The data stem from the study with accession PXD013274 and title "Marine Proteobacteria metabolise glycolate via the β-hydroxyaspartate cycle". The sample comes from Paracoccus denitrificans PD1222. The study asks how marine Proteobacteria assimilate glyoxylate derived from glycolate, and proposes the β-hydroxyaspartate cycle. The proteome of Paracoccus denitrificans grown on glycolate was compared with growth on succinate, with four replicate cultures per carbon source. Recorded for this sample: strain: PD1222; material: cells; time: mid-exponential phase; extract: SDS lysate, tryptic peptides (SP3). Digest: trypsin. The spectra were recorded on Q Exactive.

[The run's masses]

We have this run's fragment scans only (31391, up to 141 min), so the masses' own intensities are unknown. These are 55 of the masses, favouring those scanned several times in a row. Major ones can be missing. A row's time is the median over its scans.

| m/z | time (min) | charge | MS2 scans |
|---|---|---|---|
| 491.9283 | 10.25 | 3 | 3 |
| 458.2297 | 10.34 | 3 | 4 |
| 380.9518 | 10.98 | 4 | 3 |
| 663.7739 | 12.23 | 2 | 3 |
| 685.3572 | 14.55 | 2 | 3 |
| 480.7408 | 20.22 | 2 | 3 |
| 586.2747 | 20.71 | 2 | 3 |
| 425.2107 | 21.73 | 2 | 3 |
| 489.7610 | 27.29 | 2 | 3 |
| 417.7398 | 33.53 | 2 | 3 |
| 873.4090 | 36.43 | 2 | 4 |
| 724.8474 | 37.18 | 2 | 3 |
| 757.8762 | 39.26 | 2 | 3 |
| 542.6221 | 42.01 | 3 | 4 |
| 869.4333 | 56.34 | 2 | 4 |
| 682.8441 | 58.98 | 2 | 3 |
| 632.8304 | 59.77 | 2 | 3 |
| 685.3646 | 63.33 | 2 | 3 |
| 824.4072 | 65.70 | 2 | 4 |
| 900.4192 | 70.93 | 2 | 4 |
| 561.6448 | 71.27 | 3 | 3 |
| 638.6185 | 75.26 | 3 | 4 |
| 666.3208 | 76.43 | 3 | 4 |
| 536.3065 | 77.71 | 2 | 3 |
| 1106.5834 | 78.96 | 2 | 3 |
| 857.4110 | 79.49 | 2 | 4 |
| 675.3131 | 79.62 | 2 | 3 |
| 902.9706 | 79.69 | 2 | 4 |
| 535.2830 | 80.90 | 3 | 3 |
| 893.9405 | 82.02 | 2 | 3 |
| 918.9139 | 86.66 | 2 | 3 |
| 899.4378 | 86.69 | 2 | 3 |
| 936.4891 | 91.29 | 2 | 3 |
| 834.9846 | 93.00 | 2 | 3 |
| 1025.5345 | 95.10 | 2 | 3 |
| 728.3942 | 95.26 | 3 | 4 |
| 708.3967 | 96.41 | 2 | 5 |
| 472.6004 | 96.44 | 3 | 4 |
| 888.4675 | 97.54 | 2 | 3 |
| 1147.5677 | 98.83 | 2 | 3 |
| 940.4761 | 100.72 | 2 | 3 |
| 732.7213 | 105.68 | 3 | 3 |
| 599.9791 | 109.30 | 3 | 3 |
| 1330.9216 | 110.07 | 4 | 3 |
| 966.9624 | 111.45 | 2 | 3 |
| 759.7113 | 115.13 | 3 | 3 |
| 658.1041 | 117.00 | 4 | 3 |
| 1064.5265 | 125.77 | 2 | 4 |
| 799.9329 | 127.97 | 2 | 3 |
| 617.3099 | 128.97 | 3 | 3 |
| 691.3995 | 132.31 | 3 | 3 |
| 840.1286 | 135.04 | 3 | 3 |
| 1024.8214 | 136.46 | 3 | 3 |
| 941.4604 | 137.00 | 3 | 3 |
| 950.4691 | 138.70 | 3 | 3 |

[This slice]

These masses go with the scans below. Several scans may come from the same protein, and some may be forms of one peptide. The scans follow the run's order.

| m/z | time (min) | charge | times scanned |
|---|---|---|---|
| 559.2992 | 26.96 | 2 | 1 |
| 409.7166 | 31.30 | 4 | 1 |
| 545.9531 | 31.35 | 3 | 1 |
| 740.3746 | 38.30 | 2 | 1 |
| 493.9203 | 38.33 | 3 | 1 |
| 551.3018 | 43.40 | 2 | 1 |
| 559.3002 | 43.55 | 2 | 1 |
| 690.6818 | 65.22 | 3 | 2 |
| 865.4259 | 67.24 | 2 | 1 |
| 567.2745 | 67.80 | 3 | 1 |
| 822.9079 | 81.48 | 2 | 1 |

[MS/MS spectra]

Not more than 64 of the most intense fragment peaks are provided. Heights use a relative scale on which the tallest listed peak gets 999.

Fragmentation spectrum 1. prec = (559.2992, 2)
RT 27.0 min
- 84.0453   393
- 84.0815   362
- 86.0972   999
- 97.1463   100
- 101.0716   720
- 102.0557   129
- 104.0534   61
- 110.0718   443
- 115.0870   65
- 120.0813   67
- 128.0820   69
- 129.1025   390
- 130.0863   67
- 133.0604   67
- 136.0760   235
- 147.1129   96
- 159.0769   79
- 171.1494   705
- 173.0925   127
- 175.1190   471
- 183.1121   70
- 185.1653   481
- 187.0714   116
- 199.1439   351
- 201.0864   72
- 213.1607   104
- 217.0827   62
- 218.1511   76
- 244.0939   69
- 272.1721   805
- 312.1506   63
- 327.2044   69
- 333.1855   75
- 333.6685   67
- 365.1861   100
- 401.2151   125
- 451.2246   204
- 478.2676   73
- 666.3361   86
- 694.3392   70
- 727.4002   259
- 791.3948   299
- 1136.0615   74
Proposed sequence: VVQPSELM(ox)AK 0.99
From: Glutamate synthase [NADPH] large chain (Pden_0488, A1AZA6)
What each peak is: 86.0972 L/I immonium, 101.0716 Q immonium, 171.1494 a2, 84.0453 E-H2O immonium, 129.1025 y1-H2O, 84.0815 K-NH3 immonium, 199.1439 b2, 791.3948 y7, 727.4002 y7-CH4SO, 451.2246 y8-H2O++, 102.0557 E immonium, 365.1861 y3, 147.1129 y1, 218.1511 y2, 478.2676 y4, 694.3392 y6, 327.2044 b3, 130.0863 y1-NH3, 104.0534 M immonium

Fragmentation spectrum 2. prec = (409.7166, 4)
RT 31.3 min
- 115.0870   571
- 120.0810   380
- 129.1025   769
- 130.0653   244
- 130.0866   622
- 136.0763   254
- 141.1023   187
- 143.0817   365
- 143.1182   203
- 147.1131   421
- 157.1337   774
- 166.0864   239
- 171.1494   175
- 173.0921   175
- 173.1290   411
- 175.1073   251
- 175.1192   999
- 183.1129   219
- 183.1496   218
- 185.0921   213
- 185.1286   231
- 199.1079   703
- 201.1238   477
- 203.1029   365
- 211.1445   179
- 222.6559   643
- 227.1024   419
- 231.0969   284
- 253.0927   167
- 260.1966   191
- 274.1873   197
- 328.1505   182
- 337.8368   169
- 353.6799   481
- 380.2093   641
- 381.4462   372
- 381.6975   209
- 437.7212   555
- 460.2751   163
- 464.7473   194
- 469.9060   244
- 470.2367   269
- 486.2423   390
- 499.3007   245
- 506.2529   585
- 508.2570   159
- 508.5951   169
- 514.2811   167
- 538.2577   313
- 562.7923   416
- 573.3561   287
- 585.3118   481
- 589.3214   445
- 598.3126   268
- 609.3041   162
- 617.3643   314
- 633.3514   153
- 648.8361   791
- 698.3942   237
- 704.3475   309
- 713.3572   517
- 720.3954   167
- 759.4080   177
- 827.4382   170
Proposed sequence: LPETALHDGEELRR 0.99
From: Glutamate synthase [NADPH] large chain (Pden_0488, A1AZA6)
What each peak is: 175.1192 y1, 648.8361 y11++, 222.6559 y3++, 380.2093 y6++, 506.2529 y8++, 437.7212 y7++, 713.3572 y12++, 562.7923 y9++, 381.4462 y13++++, 704.3475 y12-H2O++, 598.3126 y10++, 183.1496 a2, 381.6975 y13++++ isotope, 328.1505 int(PET), 211.1445 b2, 759.4080 y6, 508.5951 y13+++ isotope, 337.8368 y8+++, 508.2570 y13+++

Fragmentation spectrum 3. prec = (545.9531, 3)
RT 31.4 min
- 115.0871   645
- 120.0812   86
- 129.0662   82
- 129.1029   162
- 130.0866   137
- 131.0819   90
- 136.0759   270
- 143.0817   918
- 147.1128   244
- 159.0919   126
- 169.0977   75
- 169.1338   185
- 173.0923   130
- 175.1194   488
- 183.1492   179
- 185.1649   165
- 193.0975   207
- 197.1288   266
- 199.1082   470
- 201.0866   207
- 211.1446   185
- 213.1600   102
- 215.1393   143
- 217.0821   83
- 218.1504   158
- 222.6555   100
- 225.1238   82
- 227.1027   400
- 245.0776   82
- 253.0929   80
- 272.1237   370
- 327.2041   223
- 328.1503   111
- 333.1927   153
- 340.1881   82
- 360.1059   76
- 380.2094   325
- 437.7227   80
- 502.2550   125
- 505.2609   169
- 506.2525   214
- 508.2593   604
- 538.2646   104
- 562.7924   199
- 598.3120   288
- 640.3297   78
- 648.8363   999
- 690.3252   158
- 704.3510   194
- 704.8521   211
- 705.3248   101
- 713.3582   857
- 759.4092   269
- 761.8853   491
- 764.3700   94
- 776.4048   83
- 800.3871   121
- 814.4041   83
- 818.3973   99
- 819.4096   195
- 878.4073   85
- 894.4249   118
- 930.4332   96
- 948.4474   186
The same neutral mass as scan 2, at another charge and at about the same time. Recurring here: that scan's y6++, y7++, y8++, y9++, y10++, y11++, y12++ and y13+++.
Proposed sequence: LPETALHDGEELRR 0.99
From: Glutamate synthase [NADPH] large chain (Pden_0488, A1AZA6)
What each peak is: 648.8363 y11++, 713.3582 y12++, 508.2593 y13+++, 761.8853 y13++, 175.1194 y1, 380.2094 y6++, 598.3120 y10++, 759.4092 y6, 506.2525 y8++, 704.8521 y12-NH3++, 562.7924 y9++, 704.3510 y12-H2O++, 211.1446 b2, 183.1492 a2, 328.1503 int(PET), 222.6555 y3++, 340.1881 b3, 437.7227 y7++, 640.3297 y11-NH3++

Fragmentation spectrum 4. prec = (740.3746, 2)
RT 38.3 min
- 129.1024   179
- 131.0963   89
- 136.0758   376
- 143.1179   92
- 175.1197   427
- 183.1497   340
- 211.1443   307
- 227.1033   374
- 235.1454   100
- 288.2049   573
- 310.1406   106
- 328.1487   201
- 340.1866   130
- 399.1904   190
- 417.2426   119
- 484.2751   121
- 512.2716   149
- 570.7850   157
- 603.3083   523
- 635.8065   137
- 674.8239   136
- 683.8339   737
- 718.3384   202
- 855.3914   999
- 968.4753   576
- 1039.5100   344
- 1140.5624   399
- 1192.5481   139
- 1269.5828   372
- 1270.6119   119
Relative to scan 2, this peptide measures about 156.10 Da lighter. Shared peaks include that scan's b2 and y1. Shifted by that mass, divided by the ion's charge: that scan's y6 to 603.3083 (y5 here), y11++ to 570.7850 (y10++ here).
Proposed sequence: LPETALHDGEELR 0.99
From: Glutamate synthase [NADPH] large chain (Pden_0488, A1AZA6)
What each peak is: 855.3914 y7, 683.8339 y12++, 968.4753 y8, 288.2049 y2, 603.3083 y5, 175.1197 y1, 1140.5624 y10, 227.1033 int(PE), 1039.5100 y9, 183.1497 a2, 211.1443 b2, 718.3384 y6, 328.1487 int(PET), 399.1904 int(PETA), 570.7850 y10++, 512.2716 b5, 1192.5481 b11, 674.8239 y12-H2O++, 340.1866 b3, 484.2751 a5, 417.2426 y3, 310.1406 int(PET-H2O)

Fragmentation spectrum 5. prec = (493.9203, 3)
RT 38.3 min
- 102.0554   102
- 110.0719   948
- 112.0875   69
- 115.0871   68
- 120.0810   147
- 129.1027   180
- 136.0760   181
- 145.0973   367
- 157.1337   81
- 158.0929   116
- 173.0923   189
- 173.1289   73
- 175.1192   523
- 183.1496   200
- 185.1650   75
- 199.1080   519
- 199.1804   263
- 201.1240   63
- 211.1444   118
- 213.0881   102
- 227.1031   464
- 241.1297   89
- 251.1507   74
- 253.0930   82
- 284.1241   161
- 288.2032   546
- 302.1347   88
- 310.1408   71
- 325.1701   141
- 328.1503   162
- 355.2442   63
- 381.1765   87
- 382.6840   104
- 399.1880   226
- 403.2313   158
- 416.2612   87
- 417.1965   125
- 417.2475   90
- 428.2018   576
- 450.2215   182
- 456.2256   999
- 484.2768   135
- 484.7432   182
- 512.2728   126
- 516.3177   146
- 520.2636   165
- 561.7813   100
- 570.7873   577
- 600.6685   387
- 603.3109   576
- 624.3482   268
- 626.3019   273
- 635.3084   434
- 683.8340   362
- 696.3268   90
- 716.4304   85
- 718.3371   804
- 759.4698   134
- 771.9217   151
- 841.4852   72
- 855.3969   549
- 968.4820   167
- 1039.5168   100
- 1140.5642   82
The same neutral mass as scan 4, at another charge and at about the same time. The peaks in common include scan 4's y5, y6, y7, y8, y9, y10, y10++ and y12++.
Proposed sequence: LPETALHDGEELR 0.99
From: Glutamate synthase [NADPH] large chain (Pden_0488, A1AZA6)
What each peak is: 456.2256 y12+++, 110.0719 H immonium, 718.3371 y6, 570.7873 y10++, 428.2018 y7++, 603.3109 y5, 855.3969 y7, 288.2032 y2, 175.1192 y1, 199.1080 int(PE-CO), 227.1031 int(PE), 635.3084 y11++, 145.0973 int(TA-CO), 683.8340 y12++, 626.3019 y11-H2O++, 399.1880 int(PETA), 183.1496 a2, 173.0923 int(TA), 484.7432 y8++, 968.4820 y8, 520.2636 y9++, 328.1503 int(PET), 284.1241 int(ETA-H2O), 484.2768 a5, 512.2728 b5, 211.1444 b2, 158.0929 y1-NH3, 102.0554 E immonium, 1039.5168 y9, 561.7813 y10-H2O++, 417.2475 y3, 302.1347 int(ETA), 253.0930 int(HD), 1140.5642 y10, 251.1507 int(LH), 310.1408 int(PET-H2O), 112.0875 R-NH3 immonium

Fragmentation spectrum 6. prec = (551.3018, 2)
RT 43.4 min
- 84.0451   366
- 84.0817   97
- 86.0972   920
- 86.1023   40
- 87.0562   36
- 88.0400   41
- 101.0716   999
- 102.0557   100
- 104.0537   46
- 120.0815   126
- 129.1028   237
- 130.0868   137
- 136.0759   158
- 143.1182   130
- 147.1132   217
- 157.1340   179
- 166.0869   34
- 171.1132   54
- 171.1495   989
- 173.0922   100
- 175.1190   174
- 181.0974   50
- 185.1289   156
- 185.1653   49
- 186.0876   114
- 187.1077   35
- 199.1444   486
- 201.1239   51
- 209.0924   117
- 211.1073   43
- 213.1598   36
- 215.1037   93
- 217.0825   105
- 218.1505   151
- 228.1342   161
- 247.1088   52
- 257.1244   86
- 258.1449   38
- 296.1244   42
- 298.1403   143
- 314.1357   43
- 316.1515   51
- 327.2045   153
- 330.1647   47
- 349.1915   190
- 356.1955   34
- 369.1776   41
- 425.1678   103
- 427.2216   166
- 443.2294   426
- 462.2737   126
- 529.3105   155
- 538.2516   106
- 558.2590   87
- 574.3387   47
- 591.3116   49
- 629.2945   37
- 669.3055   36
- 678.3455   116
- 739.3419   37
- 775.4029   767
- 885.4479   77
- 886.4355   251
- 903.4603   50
Relative to scan 1, this peptide measures about 15.99 Da lighter. The peaks in common include scan 1's b2, b3, y1 and y2. Shifted by that mass: that scan's y3 to 349.1915, y4 to 462.2737, y6 to 678.3455, y7 to 775.4029.
Proposed sequence: VVQPSELMAK 0.99
From: Glutamate synthase [NADPH] large chain (Pden_0488, A1AZA6)
What each peak is: 101.0716 Q immonium, 171.1495 a2, 86.0972 L/I immonium, 775.4029 y7, 199.1444 b2, 443.2294 y8-H2O++, 84.0451 E-H2O immonium, 886.4355 y8-NH3, 129.1028 y1-H2O, 147.1132 y1, 349.1915 y3, 427.2216 int(PSEL), 228.1342 int(VQ), 327.2045 b3, 218.1505 y2, 130.0868 y1-NH3, 462.2737 y4, 678.3455 y6, 217.0825 int(SE), 102.0557 E immonium, 84.0817 K-NH3 immonium, 558.2590 int(PSELM), 885.4479 y8-H2O, 201.1239 y2-NH3, 903.4603 y8, 591.3116 y5, 330.1647 int(SEL), 104.0537 M immonium, 314.1357 int(PSE), 296.1244 int(PSE-H2O), 629.2945 int(PSELMA)

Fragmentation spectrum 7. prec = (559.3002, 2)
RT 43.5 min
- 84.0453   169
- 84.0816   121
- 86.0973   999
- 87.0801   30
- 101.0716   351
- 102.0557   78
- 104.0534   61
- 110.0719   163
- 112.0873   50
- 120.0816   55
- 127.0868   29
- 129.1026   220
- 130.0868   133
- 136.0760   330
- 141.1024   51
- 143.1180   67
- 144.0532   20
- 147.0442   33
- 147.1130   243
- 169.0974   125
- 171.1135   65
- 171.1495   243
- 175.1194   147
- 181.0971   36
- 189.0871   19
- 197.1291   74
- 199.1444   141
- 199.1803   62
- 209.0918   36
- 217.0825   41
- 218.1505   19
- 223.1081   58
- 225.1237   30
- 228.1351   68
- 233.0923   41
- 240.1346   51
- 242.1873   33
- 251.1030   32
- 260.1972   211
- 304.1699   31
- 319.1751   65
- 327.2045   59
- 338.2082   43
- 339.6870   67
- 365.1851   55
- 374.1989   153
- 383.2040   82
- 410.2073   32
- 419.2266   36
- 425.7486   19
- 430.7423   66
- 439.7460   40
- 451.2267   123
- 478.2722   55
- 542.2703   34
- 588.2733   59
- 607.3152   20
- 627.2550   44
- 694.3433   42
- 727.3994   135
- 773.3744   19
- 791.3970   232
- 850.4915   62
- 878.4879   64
The same precursor as scan 1, but 17 min later. The peaks in common include scan 1's b2, b3, y1, y2, y3, y4, y6 and y7.
Proposed sequence: VVQPSELM(ox)AK 0.99
From: Glutamate synthase [NADPH] large chain (Pden_0488, A1AZA6)
What each peak is: 86.0973 L/I immonium, 101.0716 Q immonium, 147.1130 y1, 171.1495 a2, 791.3970 y7, 129.1026 y1-H2O, 84.0453 E-H2O immonium, 199.1444 b2, 727.3994 y7-CH4SO, 130.0868 y1-NH3, 451.2267 y8-H2O++, 84.0816 K-NH3 immonium, 102.0557 E immonium, 104.0534 M immonium, 327.2045 b3, 478.2722 y4, 365.1851 y3, 694.3433 y6, 607.3152 y5, 218.1505 y2

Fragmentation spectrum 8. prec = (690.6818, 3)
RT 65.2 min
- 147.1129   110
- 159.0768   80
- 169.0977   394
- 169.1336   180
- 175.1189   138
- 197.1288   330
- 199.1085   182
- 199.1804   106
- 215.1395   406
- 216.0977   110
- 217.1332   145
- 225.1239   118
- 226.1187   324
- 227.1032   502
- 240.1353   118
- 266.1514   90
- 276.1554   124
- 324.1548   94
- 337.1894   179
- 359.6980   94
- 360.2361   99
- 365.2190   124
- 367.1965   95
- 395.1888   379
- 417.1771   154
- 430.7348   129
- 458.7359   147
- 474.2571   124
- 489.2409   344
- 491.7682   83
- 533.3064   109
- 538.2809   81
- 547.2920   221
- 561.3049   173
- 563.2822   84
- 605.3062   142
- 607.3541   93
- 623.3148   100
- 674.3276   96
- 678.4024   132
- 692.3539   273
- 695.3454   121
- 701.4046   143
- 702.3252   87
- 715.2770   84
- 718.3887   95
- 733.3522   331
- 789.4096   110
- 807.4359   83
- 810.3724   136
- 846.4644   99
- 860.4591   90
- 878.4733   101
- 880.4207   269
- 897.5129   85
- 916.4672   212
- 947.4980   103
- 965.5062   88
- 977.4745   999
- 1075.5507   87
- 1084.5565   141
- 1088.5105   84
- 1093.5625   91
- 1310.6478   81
Proposed sequence: EIKDHLAASQPFGDWVEK 0.99
From: Glutamate synthase [NADPH] large chain (Pden_0488, A1AZA6)
What each peak is: 977.4745 y8, 215.1395 a2, 489.2409 y8++, 733.3522 y6, 226.1187 int(QP), 880.4207 y7, 561.3049 y4, 417.1771 int(PFGD), 605.3062 b5-H2O, 430.7348 b8-H2O++, 276.1554 y2, 225.1239 b2-H2O, 147.1129 y1, 216.0977 int(SQ), 947.4980 b9-H2O, 878.4733 b8, 623.3148 b5, 718.3887 b6-H2O, 359.6980 b6-H2O++, 1093.5625 b10, 860.4591 b8-H2O, 965.5062 b9, 702.3252 int(PFGDWV), 1075.5507 b10-H2O, 1088.5105 y9-NH3, 807.4359 b7, 538.2809 b10-H2O++, 159.0768 int(AS)

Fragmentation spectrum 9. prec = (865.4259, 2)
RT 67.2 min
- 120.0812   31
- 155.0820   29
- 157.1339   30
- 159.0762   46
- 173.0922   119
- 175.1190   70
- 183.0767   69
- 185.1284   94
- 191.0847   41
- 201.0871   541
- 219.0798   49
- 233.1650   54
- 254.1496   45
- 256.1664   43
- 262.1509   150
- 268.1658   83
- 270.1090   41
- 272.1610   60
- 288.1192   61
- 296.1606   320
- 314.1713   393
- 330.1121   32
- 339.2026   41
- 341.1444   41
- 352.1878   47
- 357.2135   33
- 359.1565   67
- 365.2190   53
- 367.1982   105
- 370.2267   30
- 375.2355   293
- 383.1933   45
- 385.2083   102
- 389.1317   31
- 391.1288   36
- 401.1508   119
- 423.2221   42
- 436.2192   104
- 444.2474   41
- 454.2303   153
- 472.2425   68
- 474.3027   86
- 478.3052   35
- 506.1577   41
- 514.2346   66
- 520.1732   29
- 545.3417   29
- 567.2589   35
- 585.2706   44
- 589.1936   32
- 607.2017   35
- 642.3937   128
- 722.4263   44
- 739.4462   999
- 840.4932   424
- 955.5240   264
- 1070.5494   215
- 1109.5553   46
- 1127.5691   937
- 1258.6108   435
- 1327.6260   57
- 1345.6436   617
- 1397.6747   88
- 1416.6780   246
Proposed sequence: EALASMGDDTPPAVLSR 0.99
From: Glutamate synthase [NADPH] large chain (Pden_0488, A1AZA6)
What each peak is: 739.4462 y7, 1127.5691 y11, 1345.6436 y13, 201.0871 b2, 1258.6108 y12, 840.4932 y8, 314.1713 b3, 296.1606 b3-H2O, 375.2355 y3, 955.5240 y9, 1416.6780 y14, 1070.5494 y10, 454.2303 b5-H2O, 262.1509 y2, 642.3937 y6, 173.0922 a2, 367.1982 b4-H2O, 385.2083 b4, 185.1284 int(AL), 474.3027 y4, 268.1658 int(PAV), 175.1190 y1, 183.0767 b2-H2O, 472.2425 b5, 272.1610 int(LAS), 1327.6260 y13-H2O, 365.2190 int(PPAV), 219.0798 int(SM), 159.0762 int(AS), 1109.5553 y11-H2O, 254.1496 int(LAS-H2O), 722.4263 y7-NH3, 585.2706 b6-H2O, 256.1664 int(ALA), 191.0847 int(SM-CO), 444.2474 a5, 391.1288 int(SMGD), 478.3052 int(PPAVL), 357.2135 a4, 389.1317 int(GDDT), 157.1339 int(AL-CO), 545.3417 y5

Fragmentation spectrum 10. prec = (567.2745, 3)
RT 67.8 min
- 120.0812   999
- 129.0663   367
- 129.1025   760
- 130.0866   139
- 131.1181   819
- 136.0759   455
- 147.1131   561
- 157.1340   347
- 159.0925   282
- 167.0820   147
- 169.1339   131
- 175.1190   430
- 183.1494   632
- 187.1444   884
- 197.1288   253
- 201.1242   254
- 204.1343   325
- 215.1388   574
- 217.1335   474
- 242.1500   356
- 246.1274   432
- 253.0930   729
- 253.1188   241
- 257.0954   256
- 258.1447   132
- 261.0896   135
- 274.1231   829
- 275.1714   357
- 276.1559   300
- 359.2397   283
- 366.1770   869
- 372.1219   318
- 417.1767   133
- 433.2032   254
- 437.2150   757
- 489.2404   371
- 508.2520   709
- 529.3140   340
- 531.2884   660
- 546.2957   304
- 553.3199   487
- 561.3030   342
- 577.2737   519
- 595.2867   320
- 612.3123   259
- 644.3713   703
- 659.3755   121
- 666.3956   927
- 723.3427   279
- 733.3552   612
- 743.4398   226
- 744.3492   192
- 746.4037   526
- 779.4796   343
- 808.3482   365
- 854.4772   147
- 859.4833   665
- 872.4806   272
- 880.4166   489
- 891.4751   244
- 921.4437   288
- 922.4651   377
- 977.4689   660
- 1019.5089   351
Relative to scan 8, the neutral mass is about 370.22 Da lighter. The peaks in common include scan 8's y1, y2, y4, y6, y7, y8 and y8++. Moved by the same mass: scan 8's b5 to 253.0930 (b2 here), b7 to 437.2150 (b4 here), b8 to 508.2520 (b5 here), b9 to 595.2867 (b6 here), b10 to 723.3427 (b7 here).
Proposed sequence: DHLAASQPFGDWVEK 0.99
From: Glutamate synthase [NADPH] large chain (Pden_0488, A1AZA6)
What each peak is: 120.0812 F immonium, 366.1770 b3, 129.1025 y1-H2O, 437.2150 b4, 253.0930 b2, 508.2520 b5, 977.4689 y8, 733.3552 y6, 147.1131 y1, 577.2737 b6-H2O, 880.4166 y7, 489.2404 y8++, 561.3030 y4, 595.2867 b6, 276.1559 y2, 159.0925 W immonium, 723.3427 b7, 130.0866 y1-NH3, 417.1767 int(PFGD), 258.1447 y2-H2O
Probably mixed in: LC(cam)LSLINDGK (2+, m/z 566.80): 204.1343 y2, 274.1231 b2, 433.2032 y4, 659.3755 y6, 746.4037 y7, 859.4833 y8

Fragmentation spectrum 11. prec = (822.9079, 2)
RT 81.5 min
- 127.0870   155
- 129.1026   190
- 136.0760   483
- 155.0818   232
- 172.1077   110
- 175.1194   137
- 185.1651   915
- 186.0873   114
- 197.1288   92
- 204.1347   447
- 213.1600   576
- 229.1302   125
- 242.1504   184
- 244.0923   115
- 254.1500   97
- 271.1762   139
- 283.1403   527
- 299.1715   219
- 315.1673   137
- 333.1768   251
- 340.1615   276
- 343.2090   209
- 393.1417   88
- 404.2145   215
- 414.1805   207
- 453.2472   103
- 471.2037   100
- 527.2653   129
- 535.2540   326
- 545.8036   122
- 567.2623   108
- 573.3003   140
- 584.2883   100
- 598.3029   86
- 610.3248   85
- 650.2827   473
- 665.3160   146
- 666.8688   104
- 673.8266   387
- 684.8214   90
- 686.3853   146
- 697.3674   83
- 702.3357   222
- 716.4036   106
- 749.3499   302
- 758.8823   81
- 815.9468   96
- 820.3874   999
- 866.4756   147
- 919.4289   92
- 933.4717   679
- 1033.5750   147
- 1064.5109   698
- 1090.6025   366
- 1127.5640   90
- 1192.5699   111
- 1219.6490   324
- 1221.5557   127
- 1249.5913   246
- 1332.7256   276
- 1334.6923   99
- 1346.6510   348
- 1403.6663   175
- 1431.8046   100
Proposed sequence: GALGPGQMIAVDMAEGK 0.99
From: Glutamate synthase [NADPH] large chain (Pden_0488, A1AZA6)
What each peak is: 820.3874 y8, 1064.5109 y10, 933.4717 y9, 283.1403 int(PGQ), 650.2827 y6, 204.1347 y2, 673.8266 y13++, 1346.6510 y13, 535.2540 y5, 749.3499 y7, 340.1615 int(GPGQ), 333.1768 y3, 1249.5913 y12, 155.0818 int(GP), 702.3357 y14++, 299.1715 b4, 404.2145 y4, 414.1805 int(PGQM), 129.1026 y1-H2O, 242.1504 b3, 1403.6663 y14, 127.0870 int(GP-CO), 665.3160 y13-NH3++, 271.1762 a4, 315.1673 y3-H2O, 527.2653 int(PGQMI), 186.0873 int(GQ), 1192.5699 y11, 453.2472 b6, 598.3029 int(PGQMIA), 758.8823 y15++
Probably mixed in: VIYDNETGAAVIEGPIHLTEPAR (3+, m/z 822.43): 175.1194 y1, 213.1600 b2, 343.2090 y3, 573.3003 y5, 686.3853 y6, 1033.5750 y9, 1090.6025 y10, 1219.6490 y11, 1332.7256 y12, 1431.8046 y13

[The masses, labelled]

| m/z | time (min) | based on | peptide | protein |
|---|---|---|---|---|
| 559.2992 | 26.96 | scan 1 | VVQPSELM(ox)AK | Glutamate synthase [NADPH] large chain (A1AZA6) |
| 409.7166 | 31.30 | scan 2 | LPETALHDGEELRR | Glutamate synthase [NADPH] large chain (A1AZA6) |
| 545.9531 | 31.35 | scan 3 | LPETALHDGEELRR | Glutamate synthase [NADPH] large chain (A1AZA6) |
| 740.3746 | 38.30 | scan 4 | LPETALHDGEELR | Glutamate synthase [NADPH] large chain (A1AZA6) |
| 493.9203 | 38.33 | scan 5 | LPETALHDGEELR | Glutamate synthase [NADPH] large chain (A1AZA6) |
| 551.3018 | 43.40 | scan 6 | VVQPSELMAK | Glutamate synthase [NADPH] large chain (A1AZA6) |
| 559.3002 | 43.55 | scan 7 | VVQPSELM(ox)AK | Glutamate synthase [NADPH] large chain (A1AZA6) |
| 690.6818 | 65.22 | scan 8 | EIKDHLAASQPFGDWVEK | Glutamate synthase [NADPH] large chain (A1AZA6) |
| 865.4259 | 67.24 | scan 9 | EALASMGDDTPPAVLSR | Glutamate synthase [NADPH] large chain (A1AZA6) |
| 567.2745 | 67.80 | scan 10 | DHLAASQPFGDWVEK | Glutamate synthase [NADPH] large chain (A1AZA6) |
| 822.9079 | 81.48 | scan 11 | GALGPGQMIAVDMAEGK | Glutamate synthase [NADPH] large chain (A1AZA6) |

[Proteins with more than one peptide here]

- Scans 1, 2, 3, 4, 5, 6, 7, 8, 9, 10 and 11: 7 peptides of Glutamate synthase [NADPH] large chain (Pden_0488, A1AZA6). These scans cover residues 419-435, 441-482 and 507-523 of its 1516 residues.